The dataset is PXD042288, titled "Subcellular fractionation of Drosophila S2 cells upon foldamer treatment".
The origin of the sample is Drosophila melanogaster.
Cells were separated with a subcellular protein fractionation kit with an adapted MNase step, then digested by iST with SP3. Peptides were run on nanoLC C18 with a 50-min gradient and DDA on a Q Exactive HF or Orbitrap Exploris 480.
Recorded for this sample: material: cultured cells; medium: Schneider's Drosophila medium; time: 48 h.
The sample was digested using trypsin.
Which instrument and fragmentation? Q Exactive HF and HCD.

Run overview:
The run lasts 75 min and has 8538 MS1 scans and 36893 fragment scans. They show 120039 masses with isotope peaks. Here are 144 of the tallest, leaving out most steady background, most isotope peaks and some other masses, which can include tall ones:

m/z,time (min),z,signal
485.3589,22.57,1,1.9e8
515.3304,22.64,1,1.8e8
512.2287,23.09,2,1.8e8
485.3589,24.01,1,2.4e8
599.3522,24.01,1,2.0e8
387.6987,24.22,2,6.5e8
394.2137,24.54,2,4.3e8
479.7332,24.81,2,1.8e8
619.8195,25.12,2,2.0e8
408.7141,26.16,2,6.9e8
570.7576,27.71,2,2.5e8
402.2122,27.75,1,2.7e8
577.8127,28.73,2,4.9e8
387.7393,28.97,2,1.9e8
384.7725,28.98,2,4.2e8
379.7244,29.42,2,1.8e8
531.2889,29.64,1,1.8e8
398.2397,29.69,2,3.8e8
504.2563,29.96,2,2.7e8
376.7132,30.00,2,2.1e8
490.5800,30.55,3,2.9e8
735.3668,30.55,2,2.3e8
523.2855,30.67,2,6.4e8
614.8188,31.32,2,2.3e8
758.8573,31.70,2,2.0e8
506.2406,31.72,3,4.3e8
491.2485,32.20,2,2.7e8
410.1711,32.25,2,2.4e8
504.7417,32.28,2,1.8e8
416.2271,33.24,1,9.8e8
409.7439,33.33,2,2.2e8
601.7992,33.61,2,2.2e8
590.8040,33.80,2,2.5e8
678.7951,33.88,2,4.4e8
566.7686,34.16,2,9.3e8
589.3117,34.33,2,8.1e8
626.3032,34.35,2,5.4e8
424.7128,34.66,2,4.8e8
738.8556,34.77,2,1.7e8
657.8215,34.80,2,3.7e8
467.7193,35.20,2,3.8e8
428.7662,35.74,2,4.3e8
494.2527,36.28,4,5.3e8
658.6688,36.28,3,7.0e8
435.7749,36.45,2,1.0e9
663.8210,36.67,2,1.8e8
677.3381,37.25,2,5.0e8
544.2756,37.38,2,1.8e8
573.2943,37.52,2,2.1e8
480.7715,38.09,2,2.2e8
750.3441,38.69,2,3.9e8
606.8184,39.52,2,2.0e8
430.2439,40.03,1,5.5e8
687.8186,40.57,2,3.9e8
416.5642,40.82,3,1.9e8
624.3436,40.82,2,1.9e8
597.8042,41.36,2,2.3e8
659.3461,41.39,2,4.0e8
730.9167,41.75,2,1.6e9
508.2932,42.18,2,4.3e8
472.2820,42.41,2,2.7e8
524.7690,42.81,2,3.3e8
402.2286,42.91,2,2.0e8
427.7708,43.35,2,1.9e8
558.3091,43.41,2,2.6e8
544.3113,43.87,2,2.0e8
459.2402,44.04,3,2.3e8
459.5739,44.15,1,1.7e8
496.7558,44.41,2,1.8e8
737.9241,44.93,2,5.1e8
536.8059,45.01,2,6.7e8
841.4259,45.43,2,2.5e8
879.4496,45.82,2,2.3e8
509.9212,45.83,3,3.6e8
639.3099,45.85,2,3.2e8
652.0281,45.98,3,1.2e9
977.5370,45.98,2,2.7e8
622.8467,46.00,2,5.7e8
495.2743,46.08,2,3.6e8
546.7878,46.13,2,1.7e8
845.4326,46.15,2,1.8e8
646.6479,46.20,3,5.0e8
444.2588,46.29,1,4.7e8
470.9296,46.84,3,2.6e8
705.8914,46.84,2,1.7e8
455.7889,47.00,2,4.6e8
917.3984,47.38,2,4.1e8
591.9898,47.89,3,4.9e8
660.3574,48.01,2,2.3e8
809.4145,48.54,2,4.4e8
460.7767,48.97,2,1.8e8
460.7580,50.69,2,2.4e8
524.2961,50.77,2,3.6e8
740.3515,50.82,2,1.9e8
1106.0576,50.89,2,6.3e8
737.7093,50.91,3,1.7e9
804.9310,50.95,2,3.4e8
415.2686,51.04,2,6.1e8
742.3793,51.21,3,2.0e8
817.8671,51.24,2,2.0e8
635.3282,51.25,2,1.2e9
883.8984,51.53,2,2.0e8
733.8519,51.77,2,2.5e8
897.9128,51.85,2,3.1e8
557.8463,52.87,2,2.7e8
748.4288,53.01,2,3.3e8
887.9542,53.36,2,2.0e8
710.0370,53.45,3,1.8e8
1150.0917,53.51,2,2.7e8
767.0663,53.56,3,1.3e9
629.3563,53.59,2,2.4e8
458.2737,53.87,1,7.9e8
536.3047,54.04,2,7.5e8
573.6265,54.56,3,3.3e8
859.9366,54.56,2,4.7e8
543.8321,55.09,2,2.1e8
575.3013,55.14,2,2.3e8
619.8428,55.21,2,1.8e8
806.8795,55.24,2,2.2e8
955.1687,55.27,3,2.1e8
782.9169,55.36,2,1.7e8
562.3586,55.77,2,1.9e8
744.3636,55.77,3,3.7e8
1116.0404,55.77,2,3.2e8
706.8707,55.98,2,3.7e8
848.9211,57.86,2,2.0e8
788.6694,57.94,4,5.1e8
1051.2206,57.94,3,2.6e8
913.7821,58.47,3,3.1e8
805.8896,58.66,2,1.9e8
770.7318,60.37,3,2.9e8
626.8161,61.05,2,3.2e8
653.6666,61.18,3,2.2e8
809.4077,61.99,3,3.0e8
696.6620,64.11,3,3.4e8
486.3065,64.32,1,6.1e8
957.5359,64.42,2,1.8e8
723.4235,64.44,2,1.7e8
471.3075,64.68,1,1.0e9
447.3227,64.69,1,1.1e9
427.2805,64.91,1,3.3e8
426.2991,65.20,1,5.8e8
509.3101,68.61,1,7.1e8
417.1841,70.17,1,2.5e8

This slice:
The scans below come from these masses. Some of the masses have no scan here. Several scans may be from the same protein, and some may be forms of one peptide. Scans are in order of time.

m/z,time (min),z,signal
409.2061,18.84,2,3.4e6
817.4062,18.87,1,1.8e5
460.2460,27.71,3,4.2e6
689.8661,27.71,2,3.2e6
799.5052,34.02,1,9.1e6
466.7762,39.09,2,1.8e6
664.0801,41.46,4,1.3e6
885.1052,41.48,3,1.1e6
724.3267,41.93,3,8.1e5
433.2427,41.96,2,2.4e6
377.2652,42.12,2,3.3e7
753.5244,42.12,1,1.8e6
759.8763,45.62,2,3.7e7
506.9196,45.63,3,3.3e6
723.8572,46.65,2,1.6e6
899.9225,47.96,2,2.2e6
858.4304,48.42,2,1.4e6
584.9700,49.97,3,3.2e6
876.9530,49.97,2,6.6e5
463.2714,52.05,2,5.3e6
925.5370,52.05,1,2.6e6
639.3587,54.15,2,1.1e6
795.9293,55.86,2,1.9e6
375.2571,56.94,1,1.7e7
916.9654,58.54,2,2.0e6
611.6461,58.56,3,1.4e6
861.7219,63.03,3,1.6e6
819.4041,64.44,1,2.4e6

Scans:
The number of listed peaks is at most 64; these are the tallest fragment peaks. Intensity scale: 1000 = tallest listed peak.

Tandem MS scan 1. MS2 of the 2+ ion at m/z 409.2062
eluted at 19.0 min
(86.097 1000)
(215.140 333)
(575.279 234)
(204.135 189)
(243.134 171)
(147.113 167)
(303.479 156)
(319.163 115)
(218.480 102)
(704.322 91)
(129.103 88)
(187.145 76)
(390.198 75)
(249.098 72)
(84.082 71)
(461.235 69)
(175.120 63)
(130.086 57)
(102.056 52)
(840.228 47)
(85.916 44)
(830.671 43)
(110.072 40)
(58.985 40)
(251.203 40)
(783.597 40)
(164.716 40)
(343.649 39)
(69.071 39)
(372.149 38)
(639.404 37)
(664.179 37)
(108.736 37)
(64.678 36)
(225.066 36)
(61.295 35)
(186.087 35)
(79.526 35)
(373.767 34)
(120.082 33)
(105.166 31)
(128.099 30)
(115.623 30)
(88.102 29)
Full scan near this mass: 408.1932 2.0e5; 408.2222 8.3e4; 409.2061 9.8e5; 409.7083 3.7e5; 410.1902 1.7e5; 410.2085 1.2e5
Leading candidate: IENAADGK (98%)
From: Nucleoplasmin-like protein (Nlp, Q27415)
Assigned peaks: {"86.097": "L/I immonium", "215.140": "a2", "575.279": "y6", "204.135": "y2", "243.134": "b2", "147.113": "y1", "319.163": "y3", "704.322": "y7", "129.103": "y1-H2O", "390.198": "y4", "84.082": "K-NH3 immonium", "461.235": "y5", "130.086": "y1-NH3", "102.056": "E immonium", "372.149": "internal NAAD", "186.087": "internal NA"}

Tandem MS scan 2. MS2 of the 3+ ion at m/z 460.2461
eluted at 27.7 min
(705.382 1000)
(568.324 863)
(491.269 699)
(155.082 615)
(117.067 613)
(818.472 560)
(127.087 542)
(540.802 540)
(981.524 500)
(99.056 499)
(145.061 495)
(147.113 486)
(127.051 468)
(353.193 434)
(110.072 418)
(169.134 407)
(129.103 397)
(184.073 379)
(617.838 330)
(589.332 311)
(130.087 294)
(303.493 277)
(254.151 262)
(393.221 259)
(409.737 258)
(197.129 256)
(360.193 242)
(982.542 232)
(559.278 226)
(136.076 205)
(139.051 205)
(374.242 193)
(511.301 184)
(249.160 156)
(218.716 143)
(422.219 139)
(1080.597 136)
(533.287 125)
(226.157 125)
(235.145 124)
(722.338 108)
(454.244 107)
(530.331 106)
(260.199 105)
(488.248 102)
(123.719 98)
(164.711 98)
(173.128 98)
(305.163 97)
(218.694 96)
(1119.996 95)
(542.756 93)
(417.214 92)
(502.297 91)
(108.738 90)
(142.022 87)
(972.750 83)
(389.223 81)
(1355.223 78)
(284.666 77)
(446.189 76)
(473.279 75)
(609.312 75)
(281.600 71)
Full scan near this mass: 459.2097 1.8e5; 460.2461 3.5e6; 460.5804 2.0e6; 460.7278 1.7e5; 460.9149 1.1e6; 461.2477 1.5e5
Leading candidate: GSGPVYIHGHNIK (99%)
From: Nucleoplasmin-like protein (Nlp, Q27415)
Assigned peaks: {"705.382": "y6", "568.324": "y5", "491.269": "y8^2+", "155.082": "internal GP", "117.067": "a2", "818.472": "y7", "127.087": "internal GP-CO", "540.802": "y9^2+", "981.524": "y8", "145.061": "b2", "147.113": "y1", "127.051": "b2-H2O", "353.193": "y6^2+", "110.072": "H immonium", "169.134": "internal PV-CO", "129.103": "y1-H2O", "184.073": "b3-H2O", "617.838": "y11^2+", "589.332": "y10^2+", "130.087": "y1-NH3", "254.151": "internal GPV", "393.221": "y10^3+", "409.737": "y7^2+", "197.129": "internal PV", "360.193": "internal PVY", "136.076": "Y immonium", "374.242": "y3", "511.301": "y4", "422.219": "internal GHNI", "1080.597": "y9", "454.244": "precursor-H2O^3+", "260.199": "y2", "417.214": "internal GPVY", "284.666": "y5^2+", "446.189": "internal HGHN", "473.279": "internal PVYI"}

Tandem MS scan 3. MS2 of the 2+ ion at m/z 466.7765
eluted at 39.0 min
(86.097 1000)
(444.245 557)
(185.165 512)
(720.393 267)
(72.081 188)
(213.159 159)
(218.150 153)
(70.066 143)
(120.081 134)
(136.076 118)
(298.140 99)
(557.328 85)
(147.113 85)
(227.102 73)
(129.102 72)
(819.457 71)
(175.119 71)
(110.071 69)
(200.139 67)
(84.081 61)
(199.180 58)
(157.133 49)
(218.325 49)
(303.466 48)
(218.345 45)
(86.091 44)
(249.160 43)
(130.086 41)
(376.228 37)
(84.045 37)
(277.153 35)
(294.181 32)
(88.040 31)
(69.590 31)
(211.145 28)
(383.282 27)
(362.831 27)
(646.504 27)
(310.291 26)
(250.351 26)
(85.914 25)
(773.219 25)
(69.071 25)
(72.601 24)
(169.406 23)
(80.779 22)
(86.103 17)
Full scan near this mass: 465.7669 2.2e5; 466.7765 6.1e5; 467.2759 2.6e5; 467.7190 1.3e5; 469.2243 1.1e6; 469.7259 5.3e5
Leading candidate: IVYLPEAK (99%)
From: ATP-dependent DNA helicase 2 subunit 1 (Irbp, Q23976)
Assigned peaks: {"86.097": "L/I immonium", "444.245": "y4", "185.165": "a2", "720.393": "y6", "72.081": "V immonium", "213.159": "b2", "218.150": "y2", "70.066": "P immonium", "136.076": "Y immonium", "298.140": "internal PEA", "557.328": "y5", "147.113": "y1", "227.102": "internal PE", "129.102": "y1-H2O", "819.457": "y7", "200.139": "y2-H2O", "84.081": "K-NH3 immonium", "249.160": "internal YL-CO", "130.086": "y1-NH3", "84.045": "E-H2O immonium", "277.153": "internal YL", "211.145": "internal LP"}

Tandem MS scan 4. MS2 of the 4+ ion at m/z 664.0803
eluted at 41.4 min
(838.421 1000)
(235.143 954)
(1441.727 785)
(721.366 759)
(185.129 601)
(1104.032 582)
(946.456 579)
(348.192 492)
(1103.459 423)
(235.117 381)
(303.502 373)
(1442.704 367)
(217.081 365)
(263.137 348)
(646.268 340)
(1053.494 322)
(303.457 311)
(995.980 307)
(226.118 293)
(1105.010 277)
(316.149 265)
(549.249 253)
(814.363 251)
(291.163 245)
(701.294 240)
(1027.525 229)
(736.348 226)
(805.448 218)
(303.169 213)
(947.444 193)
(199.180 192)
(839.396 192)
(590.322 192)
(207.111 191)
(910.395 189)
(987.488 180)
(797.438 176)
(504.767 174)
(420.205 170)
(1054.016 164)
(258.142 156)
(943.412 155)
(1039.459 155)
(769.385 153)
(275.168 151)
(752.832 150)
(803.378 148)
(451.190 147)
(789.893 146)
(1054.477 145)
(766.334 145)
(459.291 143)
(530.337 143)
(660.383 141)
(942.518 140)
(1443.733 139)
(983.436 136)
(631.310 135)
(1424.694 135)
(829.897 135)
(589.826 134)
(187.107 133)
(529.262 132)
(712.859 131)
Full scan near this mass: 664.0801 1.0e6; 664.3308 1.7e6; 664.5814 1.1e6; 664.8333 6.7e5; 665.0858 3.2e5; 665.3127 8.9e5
Leading candidate: IAYVTDVSEPHPSNSNHFQAALQK (99%)
From: a variant or close relative of ATP-dependent DNA helicase 2 subunit 1 (Irbp, Q23976)
Assigned peaks: {"838.421": "y15^2+", "235.143": "internal YV-CO", "1441.727": "y13", "721.366": "y13^2+", "185.129": "b2", "1104.032": "y20^2+", "946.456": "y17^2+", "348.192": "b3", "217.081": "internal TD", "263.137": "internal YV", "1053.494": "y19^2+", "995.980": "y18^2+", "316.149": "internal VTD", "736.348": "y20^3+", "805.448": "y7", "987.488": "y18-NH3^2+", "258.142": "y2-NH3", "769.385": "y21^3+", "275.168": "y2", "789.893": "y14^2+", "459.291": "y4", "530.337": "y5", "942.518": "y8", "631.310": "y17^3+", "1424.694": "y13-NH3", "829.897": "y15-NH3^2+", "187.107": "internal VS", "712.859": "y13-NH3^2+"}

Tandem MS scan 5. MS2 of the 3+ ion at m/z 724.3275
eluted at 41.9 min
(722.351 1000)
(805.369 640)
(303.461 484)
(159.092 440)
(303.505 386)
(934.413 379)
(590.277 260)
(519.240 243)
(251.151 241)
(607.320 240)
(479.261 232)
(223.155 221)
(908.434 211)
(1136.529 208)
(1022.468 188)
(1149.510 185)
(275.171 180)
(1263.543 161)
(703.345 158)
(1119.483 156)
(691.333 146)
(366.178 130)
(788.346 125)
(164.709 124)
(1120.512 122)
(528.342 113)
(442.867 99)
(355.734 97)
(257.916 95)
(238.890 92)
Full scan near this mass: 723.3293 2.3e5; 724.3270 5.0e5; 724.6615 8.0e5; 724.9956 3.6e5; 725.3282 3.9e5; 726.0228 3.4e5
Leading candidate: HLDLQDWNNTENTADEQK (99%)
From: ATP-dependent DNA helicase 2 subunit 1 (Irbp, Q23976)
Assigned peaks: {"722.351": "b6", "805.369": "y7", "159.092": "W immonium", "934.413": "y8", "590.277": "y5", "519.240": "y4", "251.151": "b2", "607.320": "b5", "479.261": "b4", "223.155": "a2", "908.434": "b7", "1136.529": "b9", "1022.468": "b8", "1149.510": "y10", "275.171": "y2", "1263.543": "y11", "1119.483": "b9-NH3", "691.333": "y6", "366.178": "b3", "788.346": "y7-NH3"}

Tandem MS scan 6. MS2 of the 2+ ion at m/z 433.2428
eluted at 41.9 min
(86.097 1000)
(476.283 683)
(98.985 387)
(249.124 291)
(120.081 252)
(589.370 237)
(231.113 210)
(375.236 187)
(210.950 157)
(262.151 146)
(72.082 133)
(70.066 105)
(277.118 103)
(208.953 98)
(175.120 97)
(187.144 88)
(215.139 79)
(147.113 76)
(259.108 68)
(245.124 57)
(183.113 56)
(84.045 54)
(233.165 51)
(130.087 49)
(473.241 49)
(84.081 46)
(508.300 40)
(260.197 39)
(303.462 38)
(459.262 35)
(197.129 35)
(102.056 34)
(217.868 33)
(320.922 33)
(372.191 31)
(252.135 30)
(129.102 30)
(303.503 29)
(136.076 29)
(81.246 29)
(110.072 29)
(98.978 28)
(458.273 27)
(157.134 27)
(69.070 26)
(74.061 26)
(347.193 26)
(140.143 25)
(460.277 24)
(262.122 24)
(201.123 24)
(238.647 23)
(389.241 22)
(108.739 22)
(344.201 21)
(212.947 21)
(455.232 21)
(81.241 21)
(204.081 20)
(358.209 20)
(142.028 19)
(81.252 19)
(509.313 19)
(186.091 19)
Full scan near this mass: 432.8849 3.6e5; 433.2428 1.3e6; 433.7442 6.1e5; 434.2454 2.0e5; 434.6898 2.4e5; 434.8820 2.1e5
Leading candidate: EFITLSR (99%)
From: ATP-dependent DNA helicase 2 subunit 1 (Irbp, Q23976)
Assigned peaks: {"86.097": "L/I immonium", "476.283": "y4", "249.124": "a2", "120.081": "F immonium", "589.370": "y5", "375.236": "y3", "262.151": "y2", "277.118": "b2", "175.120": "y1", "187.144": "internal IT-CO", "215.139": "internal IT", "259.108": "b2-H2O", "245.124": "y2-NH3", "183.113": "internal LS-H2O", "84.045": "E-H2O immonium", "473.241": "b4-H2O", "459.262": "y4-NH3", "197.129": "internal IT-H2O", "102.056": "a1", "372.191": "b3-H2O", "458.273": "y4-H2O", "74.061": "T immonium", "201.123": "internal LS", "238.647": "y4^2+", "358.209": "y3-NH3"}

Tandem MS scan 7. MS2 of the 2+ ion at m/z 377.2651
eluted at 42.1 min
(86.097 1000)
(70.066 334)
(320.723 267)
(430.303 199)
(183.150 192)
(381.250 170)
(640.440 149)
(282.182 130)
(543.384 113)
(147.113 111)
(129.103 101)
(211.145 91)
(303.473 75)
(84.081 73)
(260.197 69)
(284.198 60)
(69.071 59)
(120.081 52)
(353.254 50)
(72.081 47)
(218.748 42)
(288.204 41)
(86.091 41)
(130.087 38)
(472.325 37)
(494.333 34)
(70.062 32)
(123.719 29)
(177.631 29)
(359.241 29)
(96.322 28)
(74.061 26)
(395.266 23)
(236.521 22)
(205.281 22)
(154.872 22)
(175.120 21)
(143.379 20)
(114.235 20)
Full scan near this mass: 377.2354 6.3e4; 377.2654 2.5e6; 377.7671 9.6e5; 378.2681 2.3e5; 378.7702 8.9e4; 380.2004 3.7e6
Leading candidate: IPIAVLK (99%)
From: Nucleoplasmin-like protein (Nlp, Q27415)
Assigned peaks: {"86.097": "L/I immonium", "70.066": "P immonium", "320.723": "y6^2+", "430.303": "y4", "183.150": "a2", "381.250": "internal PIAV", "640.440": "y6", "282.182": "internal PIA", "543.384": "y5", "147.113": "y1", "129.103": "y1-H2O", "211.145": "b2", "84.081": "K-NH3 immonium", "260.197": "y2", "284.198": "internal IAV", "72.081": "V immonium", "130.087": "y1-NH3", "494.333": "b5", "395.266": "b4"}

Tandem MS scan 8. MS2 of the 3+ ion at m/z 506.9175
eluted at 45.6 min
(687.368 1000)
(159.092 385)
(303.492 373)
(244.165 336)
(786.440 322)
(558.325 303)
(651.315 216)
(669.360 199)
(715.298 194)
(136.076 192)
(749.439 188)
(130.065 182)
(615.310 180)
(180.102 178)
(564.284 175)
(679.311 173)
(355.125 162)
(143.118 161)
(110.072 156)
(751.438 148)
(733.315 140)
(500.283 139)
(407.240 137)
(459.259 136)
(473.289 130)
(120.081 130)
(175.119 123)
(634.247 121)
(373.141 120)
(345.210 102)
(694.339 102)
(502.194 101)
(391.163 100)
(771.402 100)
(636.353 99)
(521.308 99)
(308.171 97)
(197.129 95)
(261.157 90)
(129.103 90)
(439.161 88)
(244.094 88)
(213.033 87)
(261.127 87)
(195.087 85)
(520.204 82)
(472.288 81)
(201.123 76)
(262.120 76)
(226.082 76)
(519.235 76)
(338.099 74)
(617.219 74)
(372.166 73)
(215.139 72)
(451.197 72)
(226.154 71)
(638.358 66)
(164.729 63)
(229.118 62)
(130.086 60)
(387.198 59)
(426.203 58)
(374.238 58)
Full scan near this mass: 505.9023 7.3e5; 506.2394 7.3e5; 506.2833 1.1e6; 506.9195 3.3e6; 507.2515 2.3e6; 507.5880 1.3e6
Leading candidate: ENEFNVVEVNTPK (99%)
From: Nucleoplasmin-like protein (Nlp, Q27415)
Assigned peaks: {"687.368": "y6", "244.165": "y2", "786.440": "y7", "558.325": "y5", "669.360": "y6-H2O", "715.298": "b6-H2O", "355.125": "b3-H2O", "733.315": "b6", "500.283": "y9^2+", "459.259": "y4", "120.081": "F immonium", "634.247": "b5", "373.141": "b3", "345.210": "y3", "502.194": "b4-H2O", "391.163": "internal NEF", "129.103": "y1-H2O", "244.094": "b2", "520.204": "b4", "201.123": "internal VE-CO", "262.120": "internal FN", "226.082": "b2-H2O", "617.219": "b5-NH3", "226.154": "y2-H2O", "229.118": "internal VE", "130.086": "y1-NH3"}
Likely also present: HGLVEDWDLM(ox)ER (3+, m/z 505.90): y1 175.119, b2 195.087, b3 308.171, b4 407.240, y3 451.197, y4 564.284, y5 679.311

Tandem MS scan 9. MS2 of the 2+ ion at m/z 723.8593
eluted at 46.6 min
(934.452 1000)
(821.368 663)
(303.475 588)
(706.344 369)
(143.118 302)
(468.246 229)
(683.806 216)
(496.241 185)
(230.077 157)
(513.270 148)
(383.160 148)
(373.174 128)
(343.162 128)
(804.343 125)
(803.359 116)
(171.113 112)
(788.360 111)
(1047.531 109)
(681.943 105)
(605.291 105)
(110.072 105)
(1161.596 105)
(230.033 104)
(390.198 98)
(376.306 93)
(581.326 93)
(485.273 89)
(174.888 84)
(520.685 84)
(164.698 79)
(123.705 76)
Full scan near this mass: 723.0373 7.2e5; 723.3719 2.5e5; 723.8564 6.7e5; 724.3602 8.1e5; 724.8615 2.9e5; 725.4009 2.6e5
Leading candidate: GLDNLLDTSQQDK (99%)
From: ATP-dependent DNA helicase 2 subunit 1 (Irbp, Q23976)
Assigned peaks: {"934.452": "y8", "821.368": "y7", "706.344": "y6", "143.118": "a2", "496.241": "b5-NH3", "230.077": "internal DN", "513.270": "b5", "383.160": "b4-NH3", "373.174": "y3-NH3", "343.162": "internal LDN", "804.343": "y7-NH3", "803.359": "y7-H2O", "171.113": "b2", "1047.531": "y9", "605.291": "y5", "390.198": "y3", "485.273": "a5"}

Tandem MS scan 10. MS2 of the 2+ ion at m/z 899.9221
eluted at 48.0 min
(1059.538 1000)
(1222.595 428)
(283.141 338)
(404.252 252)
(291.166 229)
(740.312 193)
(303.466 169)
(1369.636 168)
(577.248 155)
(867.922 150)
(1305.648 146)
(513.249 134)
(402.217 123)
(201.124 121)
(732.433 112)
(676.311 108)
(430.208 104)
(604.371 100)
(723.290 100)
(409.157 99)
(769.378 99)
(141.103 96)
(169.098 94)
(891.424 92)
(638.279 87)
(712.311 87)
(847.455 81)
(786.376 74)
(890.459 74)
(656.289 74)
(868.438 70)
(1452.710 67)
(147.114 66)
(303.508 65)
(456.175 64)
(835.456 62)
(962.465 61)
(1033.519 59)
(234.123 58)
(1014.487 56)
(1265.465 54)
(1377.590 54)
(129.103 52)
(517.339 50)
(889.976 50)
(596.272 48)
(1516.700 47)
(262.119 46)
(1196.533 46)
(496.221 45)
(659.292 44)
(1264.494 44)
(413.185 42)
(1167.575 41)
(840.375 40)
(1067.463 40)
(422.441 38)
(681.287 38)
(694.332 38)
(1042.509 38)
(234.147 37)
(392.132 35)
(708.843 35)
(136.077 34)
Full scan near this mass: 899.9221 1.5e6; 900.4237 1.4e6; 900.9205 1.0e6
Leading candidate: PANFM(ox)YPDDQSIIGSK (99%)
From: ATP-dependent DNA helicase 2 subunit 1 (Irbp, Q23976)
Assigned peaks: {"1059.538": "y10", "1222.595": "y11", "283.141": "b3", "404.252": "y4", "291.166": "y3", "740.312": "b6", "1369.636": "y12", "577.248": "b5", "867.922": "precursor-CH4SO^2+", "513.249": "b5-CH4SO", "402.217": "a4", "201.124": "internal SI", "732.433": "y7", "676.311": "y12-H2O^2+", "430.208": "b4", "604.371": "y6", "723.290": "b6-NH3", "409.157": "internal NFM(ox)", "141.103": "a2", "169.098": "b2", "891.424": "precursor-NH3^2+", "712.311": "a6", "847.455": "y8", "656.289": "internal PDDQSI", "1452.710": "y13-CH4SO", "147.114": "y1", "456.175": "internal PDDQ", "962.465": "y9", "234.123": "internal NF-CO", "1265.465": "b11-NH3", "1377.590": "b12-H2O", "129.103": "y1-H2O", "517.339": "y5", "1516.700": "y13", "262.119": "internal NF", "1264.494": "b11-H2O", "413.185": "b4-NH3", "1042.509": "y10-NH3", "234.147": "y2", "136.077": "Y immonium"}

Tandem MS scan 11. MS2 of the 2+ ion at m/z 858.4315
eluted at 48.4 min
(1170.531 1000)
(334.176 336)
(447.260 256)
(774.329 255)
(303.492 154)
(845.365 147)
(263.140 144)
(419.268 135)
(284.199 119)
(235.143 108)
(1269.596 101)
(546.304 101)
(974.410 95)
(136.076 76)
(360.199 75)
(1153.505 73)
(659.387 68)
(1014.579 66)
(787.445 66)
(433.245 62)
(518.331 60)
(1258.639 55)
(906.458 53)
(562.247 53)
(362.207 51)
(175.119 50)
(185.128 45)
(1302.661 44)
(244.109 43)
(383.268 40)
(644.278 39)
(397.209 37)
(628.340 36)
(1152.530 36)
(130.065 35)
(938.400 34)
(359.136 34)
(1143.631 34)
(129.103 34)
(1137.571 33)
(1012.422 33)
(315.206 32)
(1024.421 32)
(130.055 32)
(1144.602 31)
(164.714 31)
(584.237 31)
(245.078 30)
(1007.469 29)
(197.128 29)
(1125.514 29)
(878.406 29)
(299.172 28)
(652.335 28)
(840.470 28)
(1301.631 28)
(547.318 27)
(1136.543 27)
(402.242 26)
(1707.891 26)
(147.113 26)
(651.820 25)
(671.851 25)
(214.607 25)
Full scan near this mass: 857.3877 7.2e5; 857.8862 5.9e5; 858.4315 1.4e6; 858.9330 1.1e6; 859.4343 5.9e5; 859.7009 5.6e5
Leading candidate: YVALVPVEAPDNGEDK (99%)
From: ATP-dependent DNA helicase 2 subunit 1 (Irbp, Q23976)
Assigned peaks: {"1170.531": "y11", "334.176": "b3", "447.260": "b4", "774.329": "y7", "845.365": "y8", "263.140": "b2", "419.268": "a4", "284.199": "internal VAL", "235.143": "a2", "1269.596": "y12", "974.410": "y9", "136.076": "Y immonium", "1153.505": "y11-NH3", "562.247": "y5", "185.128": "internal AL", "383.268": "internal VALV", "397.209": "internal PVEA", "1152.530": "y11-H2O", "129.103": "y1-H2O", "245.078": "internal ED", "197.128": "internal VP", "147.113": "y1"}

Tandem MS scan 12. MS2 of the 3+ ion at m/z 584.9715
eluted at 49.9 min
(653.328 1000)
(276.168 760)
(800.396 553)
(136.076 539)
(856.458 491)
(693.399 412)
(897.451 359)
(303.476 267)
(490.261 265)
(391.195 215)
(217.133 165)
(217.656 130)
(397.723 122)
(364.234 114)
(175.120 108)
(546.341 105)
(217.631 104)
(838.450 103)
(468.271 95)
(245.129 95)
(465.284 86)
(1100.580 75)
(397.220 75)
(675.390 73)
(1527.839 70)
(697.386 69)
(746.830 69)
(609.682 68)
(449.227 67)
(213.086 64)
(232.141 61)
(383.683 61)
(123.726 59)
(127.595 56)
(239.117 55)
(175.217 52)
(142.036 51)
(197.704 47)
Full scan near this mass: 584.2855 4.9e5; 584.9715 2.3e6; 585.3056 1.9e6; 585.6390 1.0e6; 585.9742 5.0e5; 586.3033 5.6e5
Leading candidate: LIHTVEYPFYVDTR (99%)
From: Small RNA 2'-O-methyltransferase (Hen1, Q7K175)
Assigned peaks: {"653.328": "y5", "276.168": "y2", "800.396": "y6", "136.076": "Y immonium", "856.458": "b7", "693.399": "b6", "897.451": "y7", "490.261": "y4", "391.195": "y3", "217.133": "internal PF-CO", "364.234": "b3", "175.120": "y1", "546.341": "b5-H2O", "838.450": "b7-H2O", "245.129": "internal PF", "465.284": "b4", "1100.580": "b9", "675.390": "b6-H2O", "449.227": "y7^2+", "239.117": "internal HT"}

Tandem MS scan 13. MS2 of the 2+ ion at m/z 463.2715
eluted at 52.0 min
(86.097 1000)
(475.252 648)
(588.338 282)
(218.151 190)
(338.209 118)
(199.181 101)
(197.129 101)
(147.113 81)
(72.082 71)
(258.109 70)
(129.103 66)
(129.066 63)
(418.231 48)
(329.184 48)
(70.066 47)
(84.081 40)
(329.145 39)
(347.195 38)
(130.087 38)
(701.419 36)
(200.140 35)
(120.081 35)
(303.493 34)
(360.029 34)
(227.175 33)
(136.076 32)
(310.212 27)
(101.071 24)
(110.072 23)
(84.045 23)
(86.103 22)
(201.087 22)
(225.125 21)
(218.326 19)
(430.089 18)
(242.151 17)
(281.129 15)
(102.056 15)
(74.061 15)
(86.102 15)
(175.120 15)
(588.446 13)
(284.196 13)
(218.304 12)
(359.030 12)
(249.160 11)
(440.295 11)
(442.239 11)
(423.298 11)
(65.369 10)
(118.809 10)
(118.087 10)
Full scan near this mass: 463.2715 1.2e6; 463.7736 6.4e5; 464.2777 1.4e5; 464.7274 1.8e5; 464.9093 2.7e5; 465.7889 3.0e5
Leading candidate: (pyro)-QILLGAEAK (99%)
From: Nucleoplasmin-like protein (Nlp, Q27415)
Assigned peaks: {"86.097": "L/I immonium", "475.252": "y5", "588.338": "y6", "218.151": "y2", "338.209": "b3", "199.181": "internal IL-CO", "197.129": "a2", "147.113": "y1", "258.109": "internal GAE", "129.103": "y1-H2O", "129.066": "internal GA", "418.231": "y4", "329.184": "y3-H2O", "84.081": "K-NH3 immonium", "329.145": "internal GAEA", "347.195": "y3", "130.087": "y1-NH3", "701.419": "y7", "200.140": "y2-H2O", "227.175": "internal IL", "310.212": "a3", "101.071": "Q immonium", "84.045": "a1", "201.087": "internal AE", "225.125": "b2", "242.151": "internal LGA", "102.056": "E immonium", "284.196": "internal LLG"}

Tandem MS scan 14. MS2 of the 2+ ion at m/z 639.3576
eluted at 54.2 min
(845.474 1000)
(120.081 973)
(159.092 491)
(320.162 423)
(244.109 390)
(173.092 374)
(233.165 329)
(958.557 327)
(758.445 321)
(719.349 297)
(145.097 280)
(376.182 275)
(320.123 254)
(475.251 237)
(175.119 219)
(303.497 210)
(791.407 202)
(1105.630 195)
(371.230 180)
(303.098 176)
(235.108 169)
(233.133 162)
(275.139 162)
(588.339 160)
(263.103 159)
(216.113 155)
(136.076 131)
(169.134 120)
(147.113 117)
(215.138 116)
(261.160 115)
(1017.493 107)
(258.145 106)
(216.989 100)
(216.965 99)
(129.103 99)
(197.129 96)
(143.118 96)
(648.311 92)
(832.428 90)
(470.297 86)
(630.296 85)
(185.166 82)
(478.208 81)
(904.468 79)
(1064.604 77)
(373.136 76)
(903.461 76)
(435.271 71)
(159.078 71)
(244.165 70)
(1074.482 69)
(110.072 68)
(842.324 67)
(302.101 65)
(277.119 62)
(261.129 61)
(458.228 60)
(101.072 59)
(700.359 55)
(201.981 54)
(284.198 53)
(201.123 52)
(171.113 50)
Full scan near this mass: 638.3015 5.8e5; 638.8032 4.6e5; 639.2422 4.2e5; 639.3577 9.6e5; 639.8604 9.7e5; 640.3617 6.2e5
Leading candidate: TAFISGLLVNDK (99%)
From: ATP-dependent DNA helicase 2 subunit 1 (Irbp, Q23976)
Assigned peaks: {"845.474": "y8", "120.081": "F immonium", "320.162": "b3", "173.092": "b2", "233.165": "internal FI-CO", "958.557": "y9", "758.445": "y7", "145.097": "a2", "376.182": "y3", "475.251": "y4", "1105.630": "y10", "371.230": "internal ISGL", "588.339": "y5", "147.113": "y1", "261.160": "internal FI", "258.145": "internal ISG", "129.103": "y1-H2O", "143.118": "internal GL-CO", "458.228": "y4-NH3", "284.198": "internal GLL", "201.123": "internal IS", "171.113": "internal GL"}

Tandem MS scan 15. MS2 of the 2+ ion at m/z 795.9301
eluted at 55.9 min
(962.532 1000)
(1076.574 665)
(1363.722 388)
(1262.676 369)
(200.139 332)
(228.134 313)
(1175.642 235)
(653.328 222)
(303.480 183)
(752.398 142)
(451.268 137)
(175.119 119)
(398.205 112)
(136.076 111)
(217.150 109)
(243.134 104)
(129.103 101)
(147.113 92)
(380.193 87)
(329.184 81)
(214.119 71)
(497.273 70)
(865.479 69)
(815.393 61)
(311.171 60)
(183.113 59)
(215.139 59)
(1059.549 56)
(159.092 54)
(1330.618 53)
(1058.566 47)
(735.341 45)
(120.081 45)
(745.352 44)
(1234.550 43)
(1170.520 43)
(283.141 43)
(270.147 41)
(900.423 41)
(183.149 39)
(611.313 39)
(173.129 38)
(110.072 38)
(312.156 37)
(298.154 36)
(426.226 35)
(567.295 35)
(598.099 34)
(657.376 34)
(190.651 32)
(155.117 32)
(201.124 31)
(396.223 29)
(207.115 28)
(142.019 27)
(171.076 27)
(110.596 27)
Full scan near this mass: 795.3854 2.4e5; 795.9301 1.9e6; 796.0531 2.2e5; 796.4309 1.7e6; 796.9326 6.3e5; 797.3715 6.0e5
Leading candidate: NLTSVNPLVSDYIR (99%)
From: Small RNA 2'-O-methyltransferase (Hen1, Q7K175)
Assigned peaks: {"962.532": "y8", "1076.574": "y9", "1363.722": "y12", "1262.676": "y11", "200.139": "a2", "228.134": "b2", "1175.642": "y10", "653.328": "y5", "752.398": "y6", "451.268": "y3", "175.119": "y1", "398.205": "b4-H2O", "136.076": "Y immonium", "329.184": "b3", "214.119": "internal VN", "497.273": "b5-H2O", "865.479": "y7", "311.171": "b3-H2O", "215.139": "internal LT", "1059.549": "y9-NH3", "1058.566": "y9-H2O", "611.313": "b6-H2O", "312.156": "b3-NH3"}

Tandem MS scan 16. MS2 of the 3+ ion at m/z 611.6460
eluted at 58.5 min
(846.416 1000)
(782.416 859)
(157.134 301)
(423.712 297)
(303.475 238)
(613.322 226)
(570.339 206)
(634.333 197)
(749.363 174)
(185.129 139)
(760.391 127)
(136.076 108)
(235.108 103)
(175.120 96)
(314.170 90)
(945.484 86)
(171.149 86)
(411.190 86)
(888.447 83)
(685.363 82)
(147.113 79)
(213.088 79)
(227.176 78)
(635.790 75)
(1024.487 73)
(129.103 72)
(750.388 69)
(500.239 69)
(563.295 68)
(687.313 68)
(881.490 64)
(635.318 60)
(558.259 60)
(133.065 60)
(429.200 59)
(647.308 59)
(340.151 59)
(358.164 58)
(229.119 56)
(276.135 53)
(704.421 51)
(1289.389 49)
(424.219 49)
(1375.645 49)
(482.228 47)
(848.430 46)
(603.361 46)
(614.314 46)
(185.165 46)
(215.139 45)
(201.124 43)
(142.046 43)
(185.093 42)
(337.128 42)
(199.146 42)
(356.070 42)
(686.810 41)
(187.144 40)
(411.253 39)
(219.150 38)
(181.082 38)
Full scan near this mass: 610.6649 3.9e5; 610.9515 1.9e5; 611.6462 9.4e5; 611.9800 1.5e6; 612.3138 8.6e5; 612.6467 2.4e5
Leading candidate: AIELDAFQVPDAQM(ox)LR (98%)
From: ATP-dependent DNA helicase 2 subunit 1 (Irbp, Q23976)
Assigned peaks: {"846.416": "y7", "782.416": "y7-CH4SO", "157.134": "a2", "423.712": "y7^2+", "613.322": "b6", "570.339": "y5-CH4SO", "634.333": "y5", "749.363": "y6", "185.129": "b2", "760.391": "b7", "175.120": "y1", "314.170": "b3", "945.484": "y8", "888.447": "b8", "685.363": "y6-CH4SO", "213.088": "internal PD", "563.295": "y4", "881.490": "y8-CH4SO", "429.200": "internal ELDA", "340.151": "internal ELD-H2O", "358.164": "internal ELD", "229.119": "internal LD", "276.135": "internal FQ", "201.124": "internal LD-CO", "185.093": "internal PD-CO"}

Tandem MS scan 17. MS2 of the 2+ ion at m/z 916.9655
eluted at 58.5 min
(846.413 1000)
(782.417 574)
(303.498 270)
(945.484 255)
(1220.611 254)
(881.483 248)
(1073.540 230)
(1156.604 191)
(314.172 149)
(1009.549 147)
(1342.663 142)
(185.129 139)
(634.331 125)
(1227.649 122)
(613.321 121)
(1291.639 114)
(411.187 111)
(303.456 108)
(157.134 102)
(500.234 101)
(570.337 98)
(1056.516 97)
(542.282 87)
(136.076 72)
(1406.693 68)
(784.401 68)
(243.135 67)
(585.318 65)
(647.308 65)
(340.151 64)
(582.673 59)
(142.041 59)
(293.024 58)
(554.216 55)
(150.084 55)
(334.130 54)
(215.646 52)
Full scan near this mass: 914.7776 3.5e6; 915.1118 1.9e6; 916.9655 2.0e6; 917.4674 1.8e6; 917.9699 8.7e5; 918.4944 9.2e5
The same neutral mass as scan 16, in a different charge state and at about the same time. Recurring here: scan 16's b2, b3, b6, y5, y7 and y8.
Leading candidate: AIELDAFQVPDAQM(ox)LR (99%)
From: ATP-dependent DNA helicase 2 subunit 1 (Irbp, Q23976)
Assigned peaks: {"846.413": "y7", "782.417": "y7-CH4SO", "945.484": "y8", "1220.611": "y10", "881.483": "y8-CH4SO", "1073.540": "y9", "314.172": "b3", "1009.549": "y9-CH4SO", "185.129": "b2", "634.331": "y5", "1227.649": "y11-CH4SO", "613.321": "b6", "1291.639": "y11", "157.134": "a2", "570.337": "y5-CH4SO", "1056.516": "y9-NH3", "542.282": "b5", "243.135": "internal IE"}

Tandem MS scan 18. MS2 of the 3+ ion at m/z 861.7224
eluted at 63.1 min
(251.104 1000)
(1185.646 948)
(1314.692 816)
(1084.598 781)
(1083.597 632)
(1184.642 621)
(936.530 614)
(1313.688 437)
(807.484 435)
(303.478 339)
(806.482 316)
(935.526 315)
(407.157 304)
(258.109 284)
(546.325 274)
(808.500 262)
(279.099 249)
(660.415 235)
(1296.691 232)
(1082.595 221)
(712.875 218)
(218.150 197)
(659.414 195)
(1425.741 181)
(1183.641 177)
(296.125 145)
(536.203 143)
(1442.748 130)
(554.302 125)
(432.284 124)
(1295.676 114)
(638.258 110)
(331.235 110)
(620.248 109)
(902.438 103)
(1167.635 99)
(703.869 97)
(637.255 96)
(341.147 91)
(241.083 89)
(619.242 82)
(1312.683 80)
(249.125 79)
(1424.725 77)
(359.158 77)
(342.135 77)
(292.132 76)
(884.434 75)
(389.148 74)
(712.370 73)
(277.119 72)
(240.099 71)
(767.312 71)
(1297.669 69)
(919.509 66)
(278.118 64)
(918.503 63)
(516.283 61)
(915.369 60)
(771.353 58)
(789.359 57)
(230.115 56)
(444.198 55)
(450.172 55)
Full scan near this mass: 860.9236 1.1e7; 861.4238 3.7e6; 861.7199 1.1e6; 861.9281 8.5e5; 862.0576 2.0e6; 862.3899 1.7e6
Leading candidate: EFEFHVIPM(ox)VDDFDYEPFYK (35%)
From: ATP-dependent DNA helicase 2 subunit 1 (Irbp, Q23976), if the peptide is right
Assigned peaks: {"554.302": "y4", "902.438": "b7", "249.125": "a2", "884.434": "b7-H2O", "277.119": "b2", "771.353": "b6-H2O", "789.359": "b6"}

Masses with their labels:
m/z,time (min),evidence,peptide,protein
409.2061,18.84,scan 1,IENAADGK,Nlp
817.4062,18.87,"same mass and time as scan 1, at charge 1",IENAADGK,Nlp
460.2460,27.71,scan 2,GSGPVYIHGHNIK,Nlp
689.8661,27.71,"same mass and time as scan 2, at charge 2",GSGPVYIHGHNIK,Nlp
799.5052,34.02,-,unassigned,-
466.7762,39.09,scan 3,IVYLPEAK,Irbp
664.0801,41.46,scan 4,IAYVTDVSEPHPSNSNHFQAALQK,a variant or close relative of Irbp
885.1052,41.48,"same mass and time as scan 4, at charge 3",IAYVTDVSEPHPSNSNHFQAALQK,a variant or close relative of Irbp
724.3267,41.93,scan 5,HLDLQDWNNTENTADEQK,Irbp
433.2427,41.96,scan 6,EFITLSR,Irbp
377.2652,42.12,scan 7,IPIAVLK,Nlp
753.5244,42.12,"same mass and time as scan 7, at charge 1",IPIAVLK,Nlp
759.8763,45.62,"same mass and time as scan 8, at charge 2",ENEFNVVEVNTPK,Nlp
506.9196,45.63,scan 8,ENEFNVVEVNTPK,Nlp
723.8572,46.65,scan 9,GLDNLLDTSQQDK,Irbp
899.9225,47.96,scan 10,PANFM(ox)YPDDQSIIGSK,Irbp
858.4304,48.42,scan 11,YVALVPVEAPDNGEDK,Irbp
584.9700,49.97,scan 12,LIHTVEYPFYVDTR,Hen1
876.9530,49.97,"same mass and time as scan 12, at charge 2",LIHTVEYPFYVDTR,Hen1
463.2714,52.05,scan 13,(pyro)-QILLGAEAK,Nlp
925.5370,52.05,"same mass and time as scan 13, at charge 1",(pyro)-QILLGAEAK,Nlp
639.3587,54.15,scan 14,TAFISGLLVNDK,Irbp
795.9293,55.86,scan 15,NLTSVNPLVSDYIR,Hen1
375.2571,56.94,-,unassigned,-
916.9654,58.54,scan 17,AIELDAFQVPDAQM(ox)LR,Irbp
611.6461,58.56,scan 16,AIELDAFQVPDAQM(ox)LR,Irbp
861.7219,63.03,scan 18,EFEFHVIPM(ox)VDDFDYEPFYK (only a guess),"Irbp, if the peptide is right"
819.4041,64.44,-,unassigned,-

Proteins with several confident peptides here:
- Scans 1, 2, 7, 8 and 13: 5 peptides of Nucleoplasmin-like protein (Nlp, Q27415). These scans cover residues 36-57, 62-68, 93-105 and 137-144 of its 152 residues.
- Scans 3, 4, 5, 6, 9, 10, 11, 14, 16 and 17: 9 peptides of ATP-dependent DNA helicase 2 subunit 1 (Irbp, Q23976) or of its close relatives. Scan 18 may belong here too.
- Scans 12 and 15: 2 peptides of Small RNA 2'-O-methyltransferase (Hen1, Q7K175). These scans cover residues 85-98 and 263-276 of its 391 residues.